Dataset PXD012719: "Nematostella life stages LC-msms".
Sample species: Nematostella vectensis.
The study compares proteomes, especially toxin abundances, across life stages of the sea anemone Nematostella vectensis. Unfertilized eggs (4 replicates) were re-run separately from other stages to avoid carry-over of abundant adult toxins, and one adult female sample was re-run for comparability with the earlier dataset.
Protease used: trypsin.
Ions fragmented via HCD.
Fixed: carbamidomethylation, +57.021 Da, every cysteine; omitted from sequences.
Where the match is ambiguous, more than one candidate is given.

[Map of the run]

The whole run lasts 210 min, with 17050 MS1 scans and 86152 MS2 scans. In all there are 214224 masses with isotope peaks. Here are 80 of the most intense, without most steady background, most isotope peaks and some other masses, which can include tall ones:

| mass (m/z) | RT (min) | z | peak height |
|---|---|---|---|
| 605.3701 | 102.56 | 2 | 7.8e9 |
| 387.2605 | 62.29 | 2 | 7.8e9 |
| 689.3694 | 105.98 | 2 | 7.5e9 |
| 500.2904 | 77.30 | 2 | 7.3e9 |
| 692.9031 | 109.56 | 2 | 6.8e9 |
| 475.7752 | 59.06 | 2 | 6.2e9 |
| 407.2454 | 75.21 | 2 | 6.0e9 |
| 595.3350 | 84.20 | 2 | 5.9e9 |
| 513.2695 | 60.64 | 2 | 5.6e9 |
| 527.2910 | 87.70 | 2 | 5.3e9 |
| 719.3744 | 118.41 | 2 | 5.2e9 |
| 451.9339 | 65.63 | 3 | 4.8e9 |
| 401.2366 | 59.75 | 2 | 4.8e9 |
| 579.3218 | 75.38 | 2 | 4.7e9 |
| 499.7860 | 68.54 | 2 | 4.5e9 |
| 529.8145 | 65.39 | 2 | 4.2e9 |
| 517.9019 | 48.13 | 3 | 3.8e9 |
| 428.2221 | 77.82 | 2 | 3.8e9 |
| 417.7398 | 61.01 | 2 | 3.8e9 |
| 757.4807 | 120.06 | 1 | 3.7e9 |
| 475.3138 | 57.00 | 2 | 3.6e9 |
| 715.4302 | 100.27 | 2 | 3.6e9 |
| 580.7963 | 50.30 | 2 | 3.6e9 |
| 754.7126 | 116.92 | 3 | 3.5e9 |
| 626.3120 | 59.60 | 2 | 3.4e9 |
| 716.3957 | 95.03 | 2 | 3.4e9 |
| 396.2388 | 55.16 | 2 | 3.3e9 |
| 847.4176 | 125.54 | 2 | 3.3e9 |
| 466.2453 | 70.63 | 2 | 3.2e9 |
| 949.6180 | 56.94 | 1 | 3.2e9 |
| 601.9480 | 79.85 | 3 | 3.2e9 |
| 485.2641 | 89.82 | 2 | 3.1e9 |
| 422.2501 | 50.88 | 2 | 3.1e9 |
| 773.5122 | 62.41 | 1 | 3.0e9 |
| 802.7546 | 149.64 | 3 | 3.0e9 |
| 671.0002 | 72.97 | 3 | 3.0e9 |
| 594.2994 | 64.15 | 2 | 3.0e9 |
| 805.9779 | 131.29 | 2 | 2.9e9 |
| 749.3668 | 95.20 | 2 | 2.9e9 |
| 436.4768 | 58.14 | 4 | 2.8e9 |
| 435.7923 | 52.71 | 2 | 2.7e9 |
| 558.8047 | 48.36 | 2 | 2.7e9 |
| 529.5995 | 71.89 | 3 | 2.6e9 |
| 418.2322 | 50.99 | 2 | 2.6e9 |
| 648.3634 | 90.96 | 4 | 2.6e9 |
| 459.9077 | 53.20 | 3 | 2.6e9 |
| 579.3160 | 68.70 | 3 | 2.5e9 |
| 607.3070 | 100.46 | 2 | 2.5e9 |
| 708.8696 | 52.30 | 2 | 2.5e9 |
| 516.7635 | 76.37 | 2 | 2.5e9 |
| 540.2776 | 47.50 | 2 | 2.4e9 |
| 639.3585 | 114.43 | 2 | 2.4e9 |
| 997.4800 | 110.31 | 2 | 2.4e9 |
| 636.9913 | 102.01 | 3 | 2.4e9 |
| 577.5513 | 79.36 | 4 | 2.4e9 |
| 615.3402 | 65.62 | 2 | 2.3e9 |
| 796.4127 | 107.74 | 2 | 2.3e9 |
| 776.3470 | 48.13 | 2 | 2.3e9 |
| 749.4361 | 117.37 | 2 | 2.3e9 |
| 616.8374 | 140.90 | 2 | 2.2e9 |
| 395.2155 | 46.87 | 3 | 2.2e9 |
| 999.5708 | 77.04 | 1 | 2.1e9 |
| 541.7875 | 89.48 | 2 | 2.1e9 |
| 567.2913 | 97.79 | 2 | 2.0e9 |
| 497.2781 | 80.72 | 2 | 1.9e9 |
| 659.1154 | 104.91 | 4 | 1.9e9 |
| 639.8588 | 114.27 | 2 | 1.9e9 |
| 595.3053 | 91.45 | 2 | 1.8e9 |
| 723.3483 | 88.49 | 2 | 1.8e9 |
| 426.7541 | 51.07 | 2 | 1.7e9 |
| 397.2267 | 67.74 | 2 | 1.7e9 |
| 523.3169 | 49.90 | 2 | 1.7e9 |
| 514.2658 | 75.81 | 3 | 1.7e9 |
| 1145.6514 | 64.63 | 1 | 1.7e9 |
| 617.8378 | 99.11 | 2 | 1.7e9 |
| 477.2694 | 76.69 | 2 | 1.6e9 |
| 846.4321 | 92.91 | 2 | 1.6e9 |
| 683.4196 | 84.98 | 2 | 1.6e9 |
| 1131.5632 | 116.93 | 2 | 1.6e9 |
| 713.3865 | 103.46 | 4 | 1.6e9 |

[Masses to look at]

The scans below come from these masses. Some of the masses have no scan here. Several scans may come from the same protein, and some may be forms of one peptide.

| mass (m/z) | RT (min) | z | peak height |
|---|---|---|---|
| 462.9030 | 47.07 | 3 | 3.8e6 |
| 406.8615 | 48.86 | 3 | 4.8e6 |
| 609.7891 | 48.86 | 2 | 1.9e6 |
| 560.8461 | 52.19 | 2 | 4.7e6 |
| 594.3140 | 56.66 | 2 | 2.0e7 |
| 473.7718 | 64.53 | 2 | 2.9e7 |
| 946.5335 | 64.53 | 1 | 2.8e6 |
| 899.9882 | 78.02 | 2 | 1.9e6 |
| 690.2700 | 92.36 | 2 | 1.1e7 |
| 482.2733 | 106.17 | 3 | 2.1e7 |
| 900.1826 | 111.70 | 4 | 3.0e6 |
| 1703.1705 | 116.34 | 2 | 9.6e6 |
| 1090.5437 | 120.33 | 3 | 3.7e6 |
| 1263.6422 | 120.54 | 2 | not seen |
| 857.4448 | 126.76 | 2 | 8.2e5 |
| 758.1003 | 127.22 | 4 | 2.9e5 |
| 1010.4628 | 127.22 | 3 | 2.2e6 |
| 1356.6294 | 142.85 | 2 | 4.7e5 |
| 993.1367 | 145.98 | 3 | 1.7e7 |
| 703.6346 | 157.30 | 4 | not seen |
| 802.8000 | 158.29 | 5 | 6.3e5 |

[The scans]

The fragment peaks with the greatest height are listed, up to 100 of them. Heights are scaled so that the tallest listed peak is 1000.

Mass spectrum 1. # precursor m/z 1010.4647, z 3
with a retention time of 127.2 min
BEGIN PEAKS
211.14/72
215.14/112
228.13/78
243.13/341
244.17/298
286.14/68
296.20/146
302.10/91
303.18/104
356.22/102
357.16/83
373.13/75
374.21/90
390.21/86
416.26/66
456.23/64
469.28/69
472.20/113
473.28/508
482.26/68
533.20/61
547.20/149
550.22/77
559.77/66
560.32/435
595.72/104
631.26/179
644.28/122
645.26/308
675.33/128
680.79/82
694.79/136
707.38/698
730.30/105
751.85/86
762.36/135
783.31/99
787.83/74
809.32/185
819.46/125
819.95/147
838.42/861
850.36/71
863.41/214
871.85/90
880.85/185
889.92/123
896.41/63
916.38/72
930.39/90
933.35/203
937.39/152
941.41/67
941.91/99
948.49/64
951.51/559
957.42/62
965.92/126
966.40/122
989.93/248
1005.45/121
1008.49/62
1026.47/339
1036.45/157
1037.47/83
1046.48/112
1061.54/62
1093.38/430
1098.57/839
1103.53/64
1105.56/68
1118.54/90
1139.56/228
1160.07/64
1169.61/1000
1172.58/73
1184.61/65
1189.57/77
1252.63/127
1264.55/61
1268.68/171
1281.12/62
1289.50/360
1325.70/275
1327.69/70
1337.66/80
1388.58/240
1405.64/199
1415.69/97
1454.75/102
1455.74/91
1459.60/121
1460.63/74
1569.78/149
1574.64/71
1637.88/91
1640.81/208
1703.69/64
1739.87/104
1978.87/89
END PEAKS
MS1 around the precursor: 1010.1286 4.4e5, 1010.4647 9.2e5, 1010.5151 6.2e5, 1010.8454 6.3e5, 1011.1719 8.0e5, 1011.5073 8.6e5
Peaks accounted for: y2+ 303.18; y3+ 416.26; y4+ 473.28; y5+ 560.32; y6+ 707.38; y7+ 838.42; y8+ 951.51; y9+ 1098.57; y10+ 1169.61; y11+ 1268.68; y12+ 1325.70; y13+ 1454.75; y14+ 1569.78; y15+ 1640.81; y16+ 1739.87; b5+ 644.28; b7+ 933.35; b8+ 1093.38; b8++ 547.20; b9++ 595.72; b10+ 1289.50; b10++ 645.26; b11+ 1388.58; b11++ 694.79; b12+ 1459.60; b12++ 730.30; b13+ 1574.64; b13++ 787.83; b14+ 1703.69; b15++ 880.85; b16++ 930.39; b17++ 965.92; b15-H2O++ 871.85; int GVA 228.13; int PVV 296.20; int DEG 302.10; int CPV 357.16; int ADEG 373.13; int PVVAD 482.26
Matches:
1) CRTPECECPVVADEGVAFLMFSGLQR as its M+1 isotope, confident, 99%

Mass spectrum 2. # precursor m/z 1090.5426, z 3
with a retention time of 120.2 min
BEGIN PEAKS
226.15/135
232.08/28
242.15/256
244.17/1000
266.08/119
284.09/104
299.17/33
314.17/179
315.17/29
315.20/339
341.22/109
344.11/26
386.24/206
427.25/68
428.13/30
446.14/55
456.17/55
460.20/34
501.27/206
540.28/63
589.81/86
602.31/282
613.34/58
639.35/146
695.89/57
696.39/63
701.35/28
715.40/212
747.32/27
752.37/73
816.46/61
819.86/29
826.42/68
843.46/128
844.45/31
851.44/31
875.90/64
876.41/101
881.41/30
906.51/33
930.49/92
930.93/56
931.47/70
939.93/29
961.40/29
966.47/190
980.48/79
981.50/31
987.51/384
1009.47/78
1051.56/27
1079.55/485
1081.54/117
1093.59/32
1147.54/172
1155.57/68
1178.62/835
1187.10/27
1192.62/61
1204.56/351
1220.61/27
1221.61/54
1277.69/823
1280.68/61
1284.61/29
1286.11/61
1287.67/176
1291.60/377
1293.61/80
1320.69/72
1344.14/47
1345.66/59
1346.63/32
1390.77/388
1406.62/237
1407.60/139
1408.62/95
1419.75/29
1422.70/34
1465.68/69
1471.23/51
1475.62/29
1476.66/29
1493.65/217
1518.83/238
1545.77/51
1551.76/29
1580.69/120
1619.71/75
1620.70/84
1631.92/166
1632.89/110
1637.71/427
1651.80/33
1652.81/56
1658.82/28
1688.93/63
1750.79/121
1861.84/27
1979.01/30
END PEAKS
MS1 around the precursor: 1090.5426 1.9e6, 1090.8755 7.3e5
Peaks accounted for: y2+ 244.17; y3+ 315.20; y4+ 386.24; y5+ 501.27; y6+ 602.31; y7+ 715.40; y8+ 843.46; y9+ 930.49; y10+ 987.51; y11+ 1147.54; y12+ 1204.56; y13+ 1291.60; y14+ 1406.62; y15+ 1493.65; y15++ 747.32; y16+ 1580.69; y17+ 1637.71; y18+ 1750.79; y18++ 875.90; y19++ 939.93; y24++ 1220.61; b3+ 314.17; b4+ 427.25; b5+ 613.34; b8+ 966.47; b9+ 1079.55; b9++ 540.28; b10+ 1178.62; b10++ 589.81; b11+ 1277.69; b11++ 639.35; b12+ 1390.77; b12++ 695.89; b13+ 1518.83; b14+ 1631.92; b14++ 816.46; b15+ 1688.93; y2-H2O+ 226.15; y17-H2O+ 1619.71; y19-NH3+ 1861.84; y19-H2O++ 930.93; a9+ 1051.56; int LQ 242.15; int QLG 299.17; int VLQ 341.22; b12++ M+1 696.39; y18++ M+1 876.41; y17-H2O+ M+1 1620.70
Matches:
1) VVDLWSEHLVVLQLGSSDSGCGSQLTDAAPK as its M+1 isotope, confident, 99%

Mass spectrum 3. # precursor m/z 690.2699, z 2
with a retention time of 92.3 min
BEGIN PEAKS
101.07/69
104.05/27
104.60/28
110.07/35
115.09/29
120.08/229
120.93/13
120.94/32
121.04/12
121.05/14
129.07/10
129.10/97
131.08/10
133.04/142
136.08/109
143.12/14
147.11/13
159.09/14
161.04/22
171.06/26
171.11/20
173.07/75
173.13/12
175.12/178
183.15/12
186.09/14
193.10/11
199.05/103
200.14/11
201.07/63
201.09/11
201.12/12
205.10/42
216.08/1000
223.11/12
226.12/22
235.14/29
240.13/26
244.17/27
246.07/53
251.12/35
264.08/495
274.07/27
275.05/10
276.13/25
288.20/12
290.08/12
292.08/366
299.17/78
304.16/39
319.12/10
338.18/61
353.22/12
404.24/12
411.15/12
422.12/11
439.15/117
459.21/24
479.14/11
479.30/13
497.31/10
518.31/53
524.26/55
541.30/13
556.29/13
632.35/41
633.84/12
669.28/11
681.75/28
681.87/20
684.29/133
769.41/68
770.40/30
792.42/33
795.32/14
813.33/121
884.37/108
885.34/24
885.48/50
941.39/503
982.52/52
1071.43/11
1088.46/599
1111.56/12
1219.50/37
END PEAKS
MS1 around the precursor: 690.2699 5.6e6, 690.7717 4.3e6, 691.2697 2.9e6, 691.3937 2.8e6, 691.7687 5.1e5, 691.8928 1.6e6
Peaks accounted for: y1+ 175.12; y2+ 338.18; y3+ 524.26; y4+ 684.29; y5+ 813.33; y6+ 884.37; y7+ 941.39; y8+ 1088.46; y9+ 1219.50; b2+ 292.08; b3+ 439.15; y5-H2O+ 795.32; y8-NH3+ 1071.43; b2-H2O+ 274.07; a1+ 133.04; a2+ 264.08; a3+ 411.15; p-NH3++ 681.75; int GA-CO 101.07; int GA 129.07; int AE 201.09; int FG 205.10; int FGA 276.13; int EC 290.08; Imm-M 104.05; Imm-F 120.08; Imm-Y 136.08; Imm-W 159.09
Matches:
1) CMFGAECWYR, confident, 99%

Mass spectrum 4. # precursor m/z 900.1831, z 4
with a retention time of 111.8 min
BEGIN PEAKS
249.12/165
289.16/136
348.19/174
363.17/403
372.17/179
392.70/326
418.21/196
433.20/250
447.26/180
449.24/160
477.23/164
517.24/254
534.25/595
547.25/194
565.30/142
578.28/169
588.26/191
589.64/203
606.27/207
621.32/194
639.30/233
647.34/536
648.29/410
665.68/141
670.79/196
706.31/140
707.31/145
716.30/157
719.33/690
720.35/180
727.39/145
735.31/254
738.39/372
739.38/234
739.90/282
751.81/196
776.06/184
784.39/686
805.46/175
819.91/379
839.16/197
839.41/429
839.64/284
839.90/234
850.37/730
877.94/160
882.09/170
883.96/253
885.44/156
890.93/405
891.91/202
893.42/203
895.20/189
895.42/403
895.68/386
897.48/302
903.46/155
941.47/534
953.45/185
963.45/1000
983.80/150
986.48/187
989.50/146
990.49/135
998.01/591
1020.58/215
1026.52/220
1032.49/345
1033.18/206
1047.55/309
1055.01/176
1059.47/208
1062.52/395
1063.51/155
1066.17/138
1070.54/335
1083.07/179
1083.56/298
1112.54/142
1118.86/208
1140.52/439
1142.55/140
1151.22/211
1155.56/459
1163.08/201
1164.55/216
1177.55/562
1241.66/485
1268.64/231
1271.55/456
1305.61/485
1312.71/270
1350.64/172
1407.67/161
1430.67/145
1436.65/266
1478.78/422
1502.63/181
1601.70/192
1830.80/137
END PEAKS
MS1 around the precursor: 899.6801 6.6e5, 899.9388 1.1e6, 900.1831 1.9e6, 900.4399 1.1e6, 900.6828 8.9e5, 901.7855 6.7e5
Peaks accounted for: y4+ 433.20; y5+ 534.25; y6+ 647.34; y7+ 784.39; y7++ 392.70; y8+ 897.48; y8++ 449.24; y9+ 1026.52; y10+ 1155.56; y10++ 578.28; y11+ 1268.64; y13+ 1478.78; y13++ 739.90; y14++ 819.91; y15++ 883.96; y15+++ 589.64; y16++ 941.47; y17++ 998.01; y17+++ 665.68; y18++ 1047.55; y19++ 1083.07; y20++ 1163.08; y25+++ 953.45; y26+++ 986.48; b6+ 639.30; b7+ 738.39; b11+ 1140.52; b12+ 1271.55; b13++ 716.30; b14+ 1502.63; b14++ 751.81; b15+ 1601.70; b19++ 1059.47; b21++ 1164.55; b26+++ 983.80; y17-NH3++ 989.50; p-NH3++++ 895.42; int LEE 372.17; int IDKC 517.24
Matches:
1) LESATHVTDEGMCAVIDKCPLLEELHITGNDK as its M+2 isotope, confident, 99%

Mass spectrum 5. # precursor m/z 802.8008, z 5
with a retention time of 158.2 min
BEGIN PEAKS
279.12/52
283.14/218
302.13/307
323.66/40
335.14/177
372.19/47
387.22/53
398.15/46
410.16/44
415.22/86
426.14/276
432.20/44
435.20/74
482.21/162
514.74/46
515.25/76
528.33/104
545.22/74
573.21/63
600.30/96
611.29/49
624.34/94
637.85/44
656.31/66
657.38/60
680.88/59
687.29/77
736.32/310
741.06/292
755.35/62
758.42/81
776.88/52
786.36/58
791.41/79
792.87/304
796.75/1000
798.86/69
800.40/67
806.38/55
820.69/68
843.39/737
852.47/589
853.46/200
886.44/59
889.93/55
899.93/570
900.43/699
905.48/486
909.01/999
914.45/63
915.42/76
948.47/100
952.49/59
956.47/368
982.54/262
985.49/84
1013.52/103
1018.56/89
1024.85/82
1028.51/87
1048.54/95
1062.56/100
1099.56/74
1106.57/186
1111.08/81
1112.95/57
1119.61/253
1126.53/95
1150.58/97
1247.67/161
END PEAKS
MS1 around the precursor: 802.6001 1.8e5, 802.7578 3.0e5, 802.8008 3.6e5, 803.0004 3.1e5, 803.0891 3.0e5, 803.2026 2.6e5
Peaks accounted for: y3+ 435.20; y5+ 687.29; y6+ 786.36; y7+ 914.45; y8++ 515.25; y9+ 1126.53; y11++ 656.31; y12++ 736.32; y14++ 843.39; y15++ 899.93; y15+++ 600.30; y16++ 956.47; y18++ 1048.54; y27+++ 1024.85; y28+++ 1062.56; b3+ 302.13; b4+ 415.22; b14++ 792.87; b17-H2O++ 948.47; a4+ 387.22; int NAP 283.14; int FMM 410.16; y15++ M+1 900.43
Matches:
1) TAELFMMITETSKTDLTALILTLCNAPDKVHDMER as its M+1 isotope, confident, 99%

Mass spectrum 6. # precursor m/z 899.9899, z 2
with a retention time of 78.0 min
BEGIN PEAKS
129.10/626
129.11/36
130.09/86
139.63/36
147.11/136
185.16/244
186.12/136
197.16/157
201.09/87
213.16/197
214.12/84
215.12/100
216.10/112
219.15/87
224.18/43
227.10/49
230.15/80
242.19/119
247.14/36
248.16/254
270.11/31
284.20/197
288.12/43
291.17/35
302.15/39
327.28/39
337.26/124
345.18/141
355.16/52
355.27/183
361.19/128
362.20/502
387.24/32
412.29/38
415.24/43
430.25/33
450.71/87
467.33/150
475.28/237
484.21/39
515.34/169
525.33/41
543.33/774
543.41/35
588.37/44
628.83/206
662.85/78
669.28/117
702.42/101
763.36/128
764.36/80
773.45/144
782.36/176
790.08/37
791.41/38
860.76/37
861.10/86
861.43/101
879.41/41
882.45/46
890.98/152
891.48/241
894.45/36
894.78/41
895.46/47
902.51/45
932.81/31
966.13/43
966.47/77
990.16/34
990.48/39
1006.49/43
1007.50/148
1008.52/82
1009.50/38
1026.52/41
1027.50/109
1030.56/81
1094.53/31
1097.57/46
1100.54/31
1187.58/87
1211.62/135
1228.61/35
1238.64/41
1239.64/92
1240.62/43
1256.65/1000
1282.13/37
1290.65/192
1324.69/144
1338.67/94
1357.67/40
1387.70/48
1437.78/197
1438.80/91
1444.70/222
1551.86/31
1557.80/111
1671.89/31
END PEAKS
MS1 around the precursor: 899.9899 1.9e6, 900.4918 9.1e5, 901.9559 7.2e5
Peaks accounted for: y1+ 147.11; y2+ 248.16; y3+ 362.20; y4+ 475.28; y5+ 588.37; y6+ 702.42; y7+ 773.45; y8+ 902.51; y9+ 1030.56; y11+ 1256.65; y11++ 628.83; y12+ 1387.70; y13+ 1444.70; y14+ 1557.80; b2+ 242.19; b3+ 355.27; b4+ 412.29; b5+ 543.33; b9+ 1026.52; b10+ 1097.57; b11+ 1211.62; b12+ 1324.69; b12++ 662.85; b13+ 1437.78; y1-H2O+ 129.10; y1-NH3+ 130.09; y2-H2O+ 230.15; y3-NH3+ 345.18; y11-H2O+ 1238.64; y11-NH3+ 1239.64; b2-H2O+ 224.18; b3-H2O+ 337.26; b5-H2O+ 525.33; b9-H2O+ 1008.52; b9-NH3+ 1009.50; a3+ 327.28; a5+ 515.34; p-H2O++ 890.98; p-NH3++ 891.48; int EA 201.09; int NT 216.10; int PE 227.10; int LLG 284.20; int LGM 302.15; int PEQ 355.16; int LLGM 415.24; int PEQE 484.21; int PEQEAN 669.28
Matches:
1) KLLGMPEQEANIINTK, confident, 99%

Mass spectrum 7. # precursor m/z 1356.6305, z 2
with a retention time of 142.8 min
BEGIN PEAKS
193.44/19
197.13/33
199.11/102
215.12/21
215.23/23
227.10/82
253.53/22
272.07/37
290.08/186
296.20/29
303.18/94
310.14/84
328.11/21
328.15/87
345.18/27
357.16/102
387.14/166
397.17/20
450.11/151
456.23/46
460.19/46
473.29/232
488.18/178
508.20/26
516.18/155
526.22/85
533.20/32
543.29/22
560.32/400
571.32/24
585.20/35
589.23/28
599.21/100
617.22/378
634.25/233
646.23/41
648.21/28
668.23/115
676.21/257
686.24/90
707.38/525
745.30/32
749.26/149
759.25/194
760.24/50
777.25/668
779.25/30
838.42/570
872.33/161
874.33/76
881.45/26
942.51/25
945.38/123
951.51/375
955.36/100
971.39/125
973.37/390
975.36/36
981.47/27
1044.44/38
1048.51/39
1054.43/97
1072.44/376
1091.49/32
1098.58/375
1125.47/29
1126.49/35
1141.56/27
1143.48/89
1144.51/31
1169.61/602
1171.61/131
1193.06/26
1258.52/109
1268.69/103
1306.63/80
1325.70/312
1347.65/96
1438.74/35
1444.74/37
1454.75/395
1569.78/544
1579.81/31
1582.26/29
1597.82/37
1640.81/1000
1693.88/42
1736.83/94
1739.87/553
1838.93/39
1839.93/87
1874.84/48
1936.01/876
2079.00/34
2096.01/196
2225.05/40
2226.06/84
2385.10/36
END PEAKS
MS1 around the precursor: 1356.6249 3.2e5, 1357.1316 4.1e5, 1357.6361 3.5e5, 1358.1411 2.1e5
Peaks accounted for: y2+ 303.18; y4+ 473.29; y5+ 560.32; y6+ 707.38; y7+ 838.42; y8+ 951.51; y9+ 1098.58; y10+ 1169.61; y11+ 1268.69; y12+ 1325.70; y13+ 1454.75; y14+ 1569.78; y15+ 1640.81; y16+ 1739.87; y17+ 1838.93; y18+ 1936.01; y19+ 2096.01; y19++ 1048.51; y20+ 2225.05; y21+ 2385.10; y21++ 1193.06; b2+ 199.11; b3+ 328.15; b4+ 488.18; b5+ 617.22; b6+ 777.25; b8+ 973.37; b9+ 1072.44; b10+ 1143.48; b11+ 1258.52; b17+ 1874.84; y5-NH3+ 543.29; y19-NH3+ 2079.00; b3-H2O+ 310.14; b5-H2O+ 599.21; b6-H2O+ 759.25; b8-H2O+ 955.36; b9-H2O+ 1054.43; b10-H2O+ 1125.47; a4+ 460.19; a5+ 589.23; a6+ 749.26; a8+ 945.38; int PV 197.13; int PE 227.10; int EC-H2O 272.07; int EC 290.08; int PVV 296.20; int CPV 357.16; int PEC 387.14; int CEC 450.11; int PECE 516.18; int PECEC 676.21; y20+ M+1 2226.06
Matches:
1) TPECECPVVADEGVAFLMFSGLQR, confident, 99%

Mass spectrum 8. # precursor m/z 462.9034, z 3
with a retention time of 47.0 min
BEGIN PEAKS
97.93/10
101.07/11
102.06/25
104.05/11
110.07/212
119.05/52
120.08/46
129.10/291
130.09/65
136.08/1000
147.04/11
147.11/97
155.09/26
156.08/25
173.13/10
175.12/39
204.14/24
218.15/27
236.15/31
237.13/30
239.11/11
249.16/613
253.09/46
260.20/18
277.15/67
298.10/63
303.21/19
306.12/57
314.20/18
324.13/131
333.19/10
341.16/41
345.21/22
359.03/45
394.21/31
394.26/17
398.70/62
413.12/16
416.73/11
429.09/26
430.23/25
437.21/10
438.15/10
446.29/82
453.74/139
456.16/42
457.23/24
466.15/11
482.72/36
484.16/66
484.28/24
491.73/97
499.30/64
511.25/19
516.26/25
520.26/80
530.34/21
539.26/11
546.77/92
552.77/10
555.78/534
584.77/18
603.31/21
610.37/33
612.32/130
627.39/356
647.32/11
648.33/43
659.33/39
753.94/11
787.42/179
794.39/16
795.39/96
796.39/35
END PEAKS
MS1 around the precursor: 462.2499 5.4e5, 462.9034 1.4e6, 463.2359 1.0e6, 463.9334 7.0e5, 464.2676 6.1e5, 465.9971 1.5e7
Peaks accounted for: y1+ 147.11; y2+ 303.21; y4+ 530.34; y5+ 627.39; y5++ 314.20; y6+ 787.42; y6++ 394.21; y8++ 520.26; y9++ 555.78; y10++ 612.32; b2+ 277.15; y1-H2O+ 129.10; y1-NH3+ 130.09; y5-NH3+ 610.37; y8-H2O++ 511.25; y9-H2O++ 546.77; y10-H2O++ 603.31; a2+ 249.16; p-NH3+++ 457.23; int DH 253.09; int HC 298.10; int ADH 324.13; int DHC 413.12; int IADH 437.21; int ADHC 484.16; Imm-H 110.07; Imm-Y 136.08
Matches:
1) YIADHCPNLRK, confident, 99%

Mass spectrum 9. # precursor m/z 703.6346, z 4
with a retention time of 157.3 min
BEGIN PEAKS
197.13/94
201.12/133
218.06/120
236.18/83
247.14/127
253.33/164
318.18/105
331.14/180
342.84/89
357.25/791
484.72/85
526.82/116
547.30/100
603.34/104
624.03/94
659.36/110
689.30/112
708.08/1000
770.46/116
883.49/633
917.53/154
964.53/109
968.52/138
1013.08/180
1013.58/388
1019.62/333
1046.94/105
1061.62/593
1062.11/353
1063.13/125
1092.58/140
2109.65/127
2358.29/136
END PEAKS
Peaks accounted for: y3+ 357.25; y7+ 770.46; y8+ 917.53; y18++ 1013.08; y19++ 1061.62; y19+++ 708.08; b6+ 689.30; y9-NH3+ 1013.58; int GC 218.06; int IFG 318.18; int GCL 331.14
Matches:
1) ATGCLWPPEILKELGDIFGIKDPLK as its M+1 isotope, tentative, 60%

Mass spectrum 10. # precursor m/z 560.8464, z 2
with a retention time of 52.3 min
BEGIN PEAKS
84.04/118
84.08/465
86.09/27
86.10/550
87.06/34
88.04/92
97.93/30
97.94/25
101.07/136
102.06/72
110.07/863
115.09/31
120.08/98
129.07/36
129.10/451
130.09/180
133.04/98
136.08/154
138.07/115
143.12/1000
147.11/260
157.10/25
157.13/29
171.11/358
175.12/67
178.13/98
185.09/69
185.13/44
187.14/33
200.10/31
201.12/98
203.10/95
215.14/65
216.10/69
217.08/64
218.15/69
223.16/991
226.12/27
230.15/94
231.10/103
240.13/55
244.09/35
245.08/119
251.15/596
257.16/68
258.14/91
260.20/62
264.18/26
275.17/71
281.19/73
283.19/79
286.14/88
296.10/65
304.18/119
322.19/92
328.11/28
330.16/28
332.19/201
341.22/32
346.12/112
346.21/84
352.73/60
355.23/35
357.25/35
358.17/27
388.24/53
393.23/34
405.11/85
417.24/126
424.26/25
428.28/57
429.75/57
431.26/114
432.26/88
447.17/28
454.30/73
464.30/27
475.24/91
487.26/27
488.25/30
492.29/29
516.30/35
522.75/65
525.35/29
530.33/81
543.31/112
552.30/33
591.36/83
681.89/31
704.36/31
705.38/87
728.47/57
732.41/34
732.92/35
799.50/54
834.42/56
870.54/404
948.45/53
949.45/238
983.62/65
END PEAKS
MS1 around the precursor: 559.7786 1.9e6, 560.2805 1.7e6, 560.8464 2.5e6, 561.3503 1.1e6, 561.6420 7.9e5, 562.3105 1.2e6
Peaks accounted for: y1+ 147.11; y2+ 275.17; y3+ 346.21; y4+ 417.24; y5+ 530.33; y7+ 728.47; y8+ 799.50; y9+ 870.54; y10+ 983.62; b2+ 251.15; b3+ 322.19; b4+ 393.23; b5+ 492.29; b6+ 591.36; b7++ 352.73; b8++ 388.24; y1-H2O+ 129.10; y1-NH3+ 130.09; y2-H2O+ 257.16; y2-NH3+ 258.14; b3-H2O+ 304.18; a2+ 223.16; a5+ 464.30; int AV-CO 143.12; int IA-CO 157.13; int AV 171.11; int IA 185.13; int AQ 200.10; int AAVV 341.22; int IAAV 355.23; Imm-Q-NH3 84.04; Imm-K-NH3 84.08; Imm-L/I 86.10; Imm-Q 101.07; Imm-H 110.07
Matches:
1) HIAAVVLAAQK, confident, 99%

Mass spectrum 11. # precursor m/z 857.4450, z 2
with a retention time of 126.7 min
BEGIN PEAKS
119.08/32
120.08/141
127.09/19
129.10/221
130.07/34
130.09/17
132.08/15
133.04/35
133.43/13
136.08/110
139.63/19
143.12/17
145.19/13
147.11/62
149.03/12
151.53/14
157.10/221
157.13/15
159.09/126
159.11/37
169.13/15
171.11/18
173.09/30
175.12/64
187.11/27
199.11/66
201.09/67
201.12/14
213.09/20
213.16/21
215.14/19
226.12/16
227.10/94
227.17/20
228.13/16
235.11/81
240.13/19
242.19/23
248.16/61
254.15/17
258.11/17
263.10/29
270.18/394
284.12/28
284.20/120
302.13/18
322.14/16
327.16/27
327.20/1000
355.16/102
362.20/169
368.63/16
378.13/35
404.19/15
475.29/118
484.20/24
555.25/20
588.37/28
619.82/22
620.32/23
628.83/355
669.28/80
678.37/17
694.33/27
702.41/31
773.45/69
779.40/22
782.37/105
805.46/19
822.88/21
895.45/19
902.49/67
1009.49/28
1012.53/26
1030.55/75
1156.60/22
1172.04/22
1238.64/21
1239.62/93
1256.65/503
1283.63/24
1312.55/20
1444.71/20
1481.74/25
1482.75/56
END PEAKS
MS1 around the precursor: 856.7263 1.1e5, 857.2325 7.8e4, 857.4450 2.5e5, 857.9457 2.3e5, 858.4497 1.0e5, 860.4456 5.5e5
Against scan 6, the neutral mass is about 85.09 Da lighter. The peaks in common include scan 6's y5+, y6+, y7+, y8+, y9+, y11+, y11++ and y13+. Moved by the same mass: scan 6's b2+ to 157.10 (b1+ here), b3+ to 270.18 (b2+ here), b4+ to 327.20 (b3+ here).
Peaks accounted for: y1+ 147.11; y2+ 248.16; y3+ 362.20; y4+ 475.29; y5+ 588.37; y6+ 702.41; y7+ 773.45; y8+ 902.49; y9+ 1030.55; y11+ 1256.65; y11++ 628.83; y13+ 1444.71; y14++ 779.40; b1+ 157.10; b2+ 270.18; b3+ 327.20; y1-NH3+ 130.09; y11-H2O+ 1238.64; y11-H2O++ 619.82; y11-NH3++ 620.32; a1+ 129.10; a2+ 242.19; int LG-CO 143.12; int LG 171.11; int EA-CO 173.09; int PE-CO 199.11; int EA 201.09; int PE 227.10; int II 227.17; int NI 228.13; int EQ 258.11; int PEQ 355.16; int PEQEAN 669.28
Matches:
1) [+43.0058]-LLGMPEQEANIINTK, fairly confident, 90%

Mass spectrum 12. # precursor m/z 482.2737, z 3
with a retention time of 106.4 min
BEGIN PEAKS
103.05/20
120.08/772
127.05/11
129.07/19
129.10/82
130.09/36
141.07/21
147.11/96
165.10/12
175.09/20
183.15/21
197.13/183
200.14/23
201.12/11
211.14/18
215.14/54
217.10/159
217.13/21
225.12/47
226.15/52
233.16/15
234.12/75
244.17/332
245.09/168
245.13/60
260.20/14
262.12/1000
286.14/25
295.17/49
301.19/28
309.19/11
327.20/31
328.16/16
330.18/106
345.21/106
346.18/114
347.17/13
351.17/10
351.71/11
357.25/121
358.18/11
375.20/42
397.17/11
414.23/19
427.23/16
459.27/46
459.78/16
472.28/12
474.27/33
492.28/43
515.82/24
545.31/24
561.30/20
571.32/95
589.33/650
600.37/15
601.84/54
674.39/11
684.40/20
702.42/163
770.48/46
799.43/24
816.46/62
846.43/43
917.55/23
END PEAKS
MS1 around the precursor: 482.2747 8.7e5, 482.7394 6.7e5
Peaks accounted for: y1+ 147.11; y2+ 260.20; y3+ 357.25; y4+ 472.28; y5+ 600.37; y7+ 770.48; y8+ 917.55; y9++ 515.82; y11++ 601.84; y1-H2O+ 129.10; y1-NH3+ 130.09; b2-H2O+ 225.12; b4-H2O+ 397.17; a2+ 215.14; int LGD 286.14; int GIKD 414.23; Imm-F 120.08
Matches:
1) ELGDIFGIKDPLK, confident, 99%

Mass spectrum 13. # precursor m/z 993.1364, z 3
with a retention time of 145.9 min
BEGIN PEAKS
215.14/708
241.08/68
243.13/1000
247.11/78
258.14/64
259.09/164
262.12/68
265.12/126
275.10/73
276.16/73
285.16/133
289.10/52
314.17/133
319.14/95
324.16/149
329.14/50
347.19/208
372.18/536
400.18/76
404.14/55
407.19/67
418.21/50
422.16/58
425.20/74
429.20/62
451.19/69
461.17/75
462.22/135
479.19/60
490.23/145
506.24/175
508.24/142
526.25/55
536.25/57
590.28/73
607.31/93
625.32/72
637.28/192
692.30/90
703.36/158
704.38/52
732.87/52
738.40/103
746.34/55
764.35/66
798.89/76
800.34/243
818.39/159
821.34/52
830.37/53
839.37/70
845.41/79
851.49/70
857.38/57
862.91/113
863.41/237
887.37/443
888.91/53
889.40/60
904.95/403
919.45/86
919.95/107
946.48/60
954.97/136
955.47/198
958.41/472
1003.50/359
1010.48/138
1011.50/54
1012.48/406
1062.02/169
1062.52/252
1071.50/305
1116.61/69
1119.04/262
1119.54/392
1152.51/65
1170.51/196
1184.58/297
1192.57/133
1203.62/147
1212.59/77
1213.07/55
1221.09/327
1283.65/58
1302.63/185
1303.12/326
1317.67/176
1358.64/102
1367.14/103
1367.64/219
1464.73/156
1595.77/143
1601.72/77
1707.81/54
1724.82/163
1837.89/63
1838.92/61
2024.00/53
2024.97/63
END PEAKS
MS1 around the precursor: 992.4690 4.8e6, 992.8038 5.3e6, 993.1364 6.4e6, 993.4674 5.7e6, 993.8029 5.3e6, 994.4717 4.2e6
Peaks accounted for: y2+ 276.16; y3+ 347.19; y4+ 462.22; y5+ 590.28; y6+ 703.36; y7+ 818.39; y8+ 946.48; y9+ 1003.50; y11+ 1203.62; y12+ 1317.67; y13+ 1464.73; y13++ 732.87; y14+ 1595.77; y15+ 1724.82; y15++ 862.91; y16+ 1837.89; y16++ 919.45; y17++ 954.97; y18++ 1012.48; y19++ 1062.02; y20++ 1119.04; y21++ 1192.57; y22++ 1221.09; y23++ 1302.63; y24++ 1367.14; b2+ 243.13; b3+ 372.18; y2-H2O+ 258.14; y15-NH3+ 1707.81; y22-NH3++ 1212.59; y24-NH3++ 1358.64; b21-H2O++ 1184.58; a2+ 215.14; int EE-H2O 241.08; int EE 259.09; int FN 262.12; int AIE 314.17; int GFN 319.14; int NVD 329.14; int NVDA 400.18; int EEY-H2O 404.14; int GFNV 418.21; int EEY 422.16; int DAIE 429.20; y15++ M+1 863.41; y16++ M+1 919.95; y17++ M+1 955.47; y19++ M+1 1062.52; y20++ M+1 1119.54; y23++ M+1 1303.12; y24++ M+1 1367.64
Matches:
1) IEEYGFNVDAIEMFNSIGKDLQDAEK as its M+2 isotope, confident, 99%

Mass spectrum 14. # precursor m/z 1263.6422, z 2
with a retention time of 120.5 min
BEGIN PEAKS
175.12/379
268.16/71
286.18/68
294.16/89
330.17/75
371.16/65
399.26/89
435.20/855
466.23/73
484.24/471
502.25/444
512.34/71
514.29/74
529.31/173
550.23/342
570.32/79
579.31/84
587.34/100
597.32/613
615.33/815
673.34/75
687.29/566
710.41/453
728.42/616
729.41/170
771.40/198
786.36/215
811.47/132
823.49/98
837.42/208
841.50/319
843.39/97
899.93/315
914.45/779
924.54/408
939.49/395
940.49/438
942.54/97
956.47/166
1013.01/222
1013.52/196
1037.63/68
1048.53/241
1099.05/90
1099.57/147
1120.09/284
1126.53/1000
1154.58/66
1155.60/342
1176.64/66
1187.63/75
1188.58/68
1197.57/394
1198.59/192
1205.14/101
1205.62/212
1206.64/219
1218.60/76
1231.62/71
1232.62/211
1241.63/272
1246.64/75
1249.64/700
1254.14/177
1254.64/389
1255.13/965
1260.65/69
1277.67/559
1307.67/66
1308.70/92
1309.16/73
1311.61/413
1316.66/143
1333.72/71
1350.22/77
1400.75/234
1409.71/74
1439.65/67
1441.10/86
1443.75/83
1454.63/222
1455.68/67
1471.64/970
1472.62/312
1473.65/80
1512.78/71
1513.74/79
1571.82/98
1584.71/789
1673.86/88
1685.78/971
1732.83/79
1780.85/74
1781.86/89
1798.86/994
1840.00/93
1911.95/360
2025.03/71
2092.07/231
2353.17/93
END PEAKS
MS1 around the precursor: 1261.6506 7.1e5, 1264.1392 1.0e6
Peaks accounted for: y1+ 175.12; y3+ 435.20; y4+ 550.23; y5+ 687.29; y6+ 786.36; y7+ 914.45; y9+ 1126.53; y10+ 1197.57; y11+ 1311.61; y12+ 1471.64; y13+ 1584.71; y14+ 1685.78; y14++ 843.39; y15+ 1798.86; y15++ 899.93; y16+ 1911.95; y16++ 956.47; y17+ 2025.03; y17++ 1013.01; y18++ 1048.53; y19++ 1099.05; y20++ 1155.60; b3+ 330.17; b5+ 502.25; b6+ 615.33; b7+ 728.42; b8+ 841.50; b9+ 942.54; b13+ 1400.75; b17+ 1840.00; b19+ 2092.07; y12-NH3+ 1454.63; y15-H2O+ 1780.85; b5-H2O+ 484.24; b6-H2O+ 597.32; b7-H2O+ 710.41; b8-H2O+ 823.49; b9-H2O+ 924.54; b10-H2O+ 1037.63; a6+ 587.34; p-H2O++ 1254.64; p-NH3++ 1255.13; int LTA-H2O 268.16; int LTA 286.18; int LTAL 399.26; y15-H2O+ M+1 1781.86
Matches:
1) TDLTALILTLCNAPDKVHDMER, confident, 99%

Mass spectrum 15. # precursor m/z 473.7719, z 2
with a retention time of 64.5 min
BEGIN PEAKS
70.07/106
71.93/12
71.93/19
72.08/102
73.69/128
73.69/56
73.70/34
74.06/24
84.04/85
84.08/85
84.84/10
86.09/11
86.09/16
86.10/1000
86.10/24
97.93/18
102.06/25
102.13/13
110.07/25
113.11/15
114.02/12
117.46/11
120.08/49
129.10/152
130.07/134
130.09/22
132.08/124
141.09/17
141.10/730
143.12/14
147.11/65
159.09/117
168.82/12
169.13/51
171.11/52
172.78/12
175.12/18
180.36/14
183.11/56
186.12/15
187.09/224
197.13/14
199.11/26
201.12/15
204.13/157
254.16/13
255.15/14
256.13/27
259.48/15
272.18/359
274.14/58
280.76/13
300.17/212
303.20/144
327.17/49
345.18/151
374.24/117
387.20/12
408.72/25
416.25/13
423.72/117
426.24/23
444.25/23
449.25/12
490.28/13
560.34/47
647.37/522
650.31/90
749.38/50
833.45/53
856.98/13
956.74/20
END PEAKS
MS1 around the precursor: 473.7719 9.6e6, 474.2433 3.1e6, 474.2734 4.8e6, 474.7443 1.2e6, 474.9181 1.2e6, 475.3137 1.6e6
Peaks accounted for: y1+ 147.11; y2+ 204.13; y3+ 303.20; y4+ 374.24; y6+ 560.34; y7+ 647.37; y8+ 833.45; b2+ 300.17; b3+ 387.20; y1-H2O+ 129.10; y1-NH3+ 130.09; y2-H2O+ 186.12; y8-NH3++ 408.72; a2+ 272.18; int VA-CO 143.12; int VA 171.11; int SSV-H2O 256.13; int SSV 274.14; int SSVA 345.18; Imm-V 72.08; Imm-K-NH3 84.08; Imm-L/I 86.10; Imm-W 159.09
Matches:
1) LWSSVAVGK, confident, 99%

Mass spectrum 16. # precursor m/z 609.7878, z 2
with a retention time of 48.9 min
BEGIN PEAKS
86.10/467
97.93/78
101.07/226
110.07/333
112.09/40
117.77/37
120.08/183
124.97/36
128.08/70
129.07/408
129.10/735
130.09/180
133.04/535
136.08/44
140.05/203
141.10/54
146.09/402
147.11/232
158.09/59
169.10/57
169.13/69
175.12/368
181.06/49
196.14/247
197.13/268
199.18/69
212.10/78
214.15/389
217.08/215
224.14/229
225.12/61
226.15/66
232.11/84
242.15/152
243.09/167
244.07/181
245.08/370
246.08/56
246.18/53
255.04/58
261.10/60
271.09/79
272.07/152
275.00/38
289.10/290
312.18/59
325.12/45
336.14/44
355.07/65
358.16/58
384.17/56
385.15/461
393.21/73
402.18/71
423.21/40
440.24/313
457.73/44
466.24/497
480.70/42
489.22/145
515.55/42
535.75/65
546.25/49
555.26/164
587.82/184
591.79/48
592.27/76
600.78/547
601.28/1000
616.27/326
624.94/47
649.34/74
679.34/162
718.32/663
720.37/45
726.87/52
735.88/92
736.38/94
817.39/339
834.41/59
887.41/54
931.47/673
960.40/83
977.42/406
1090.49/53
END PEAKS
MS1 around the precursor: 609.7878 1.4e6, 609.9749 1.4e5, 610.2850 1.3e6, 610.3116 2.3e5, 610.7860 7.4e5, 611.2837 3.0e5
Peaks accounted for: y1+ 175.12; y2+ 312.18; y3+ 440.24; y4+ 555.26; y5+ 718.32; y6+ 817.39; y7+ 977.42; y7++ 489.22; y8+ 1090.49; b2+ 242.15; b3+ 402.18; y1-NH3+ 158.09; y3-NH3+ 423.21; y7-NH3+ 960.40; y7-NH3++ 480.70; b2-H2O+ 224.14; b2-NH3+ 225.12; b3-H2O+ 384.17; b3-NH3+ 385.15; a1+ 101.07; a2+ 214.15; p-H2O++ 600.78; p-NH3++ 601.28; Imm-L/I 86.10; Imm-H 110.07; Imm-R-NH3 112.09; Imm-C(cam) 133.04; Imm-Y 136.08
Matches:
1) QLCVYDQHR, confident, 99%

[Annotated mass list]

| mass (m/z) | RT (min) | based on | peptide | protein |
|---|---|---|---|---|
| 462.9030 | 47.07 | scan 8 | YIADHCPNLRK | RING-type E3 ubiquitin transferase (A7SDG7) |
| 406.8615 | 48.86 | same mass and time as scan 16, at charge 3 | QLCVYDQHR | RING-type E3 ubiquitin transferase (A7SDG7) |
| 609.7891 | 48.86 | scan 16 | QLCVYDQHR | RING-type E3 ubiquitin transferase (A7SDG7) |
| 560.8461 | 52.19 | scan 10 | HIAAVVLAAQK | RING-type E3 ubiquitin transferase (A7SDG7) |
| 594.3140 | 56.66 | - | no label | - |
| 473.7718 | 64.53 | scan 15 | LWSSVAVGK | RING-type E3 ubiquitin transferase (A7SDG7) |
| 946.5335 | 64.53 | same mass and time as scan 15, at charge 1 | LWSSVAVGK | RING-type E3 ubiquitin transferase (A7SDG7) |
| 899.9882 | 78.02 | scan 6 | KLLGMPEQEANIINTK | RING-type E3 ubiquitin transferase (A7SDG7) |
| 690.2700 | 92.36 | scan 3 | CMFGAECWYR | RING-type E3 ubiquitin transferase (A7SDG7) |
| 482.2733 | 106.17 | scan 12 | ELGDIFGIKDPLK | RING-type E3 ubiquitin transferase (A7SDG7) |
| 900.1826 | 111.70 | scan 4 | LESATHVTDEGMCAVIDKCPLLEELHITGNDK as its M+2 isotope | RING-type E3 ubiquitin transferase (A7SDG7) |
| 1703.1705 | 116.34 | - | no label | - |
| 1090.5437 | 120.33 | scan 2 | VVDLWSEHLVVLQLGSSDSGCGSQLTDAAPK as its M+1 isotope | RING-type E3 ubiquitin transferase (A7SDG7) |
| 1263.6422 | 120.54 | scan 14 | TDLTALILTLCNAPDKVHDMER | RING-type E3 ubiquitin transferase (A7SDG7) |
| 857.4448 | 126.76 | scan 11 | [+43.0058]-LLGMPEQEANIINTK | RING-type E3 ubiquitin transferase (A7SDG7) |
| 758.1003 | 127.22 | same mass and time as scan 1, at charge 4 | CRTPECECPVVADEGVAFLMFSGLQR as its M+1 isotope | RING-type E3 ubiquitin transferase (A7SDG7) |
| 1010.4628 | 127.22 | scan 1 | CRTPECECPVVADEGVAFLMFSGLQR as its M+1 isotope | RING-type E3 ubiquitin transferase (A7SDG7) |
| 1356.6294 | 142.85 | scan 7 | TPECECPVVADEGVAFLMFSGLQR | RING-type E3 ubiquitin transferase (A7SDG7) |
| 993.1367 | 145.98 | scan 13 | IEEYGFNVDAIEMFNSIGKDLQDAEK as its M+2 isotope | RING-type E3 ubiquitin transferase (A7SDG7) |
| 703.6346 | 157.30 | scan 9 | ATGCLWPPEILKELGDIFGIKDPLK as its M+1 isotope (uncertain) | RING-type E3 ubiquitin transferase (A7SDG7), if the peptide is right |
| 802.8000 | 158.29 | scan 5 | TAELFMMITETSKTDLTALILTLCNAPDKVHDMER as its M+1 isotope | RING-type E3 ubiquitin transferase (A7SDG7) |

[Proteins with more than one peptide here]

- Scans 1, 2, 3, 4, 5, 6, 7, 8, 10, 11, 12, 13, 14, 15 and 16: 15 peptides of RING-type E3 ubiquitin transferase (NEMVEDRAFT_v1g244505, A7SDG7). These scans cover residues 57-66, 241-286, 291-299, 304-329, 351-376, 404-416, 428-443, 599-640, 643-674 and 698-706 of its 752 residues. Scan 9 may belong here too.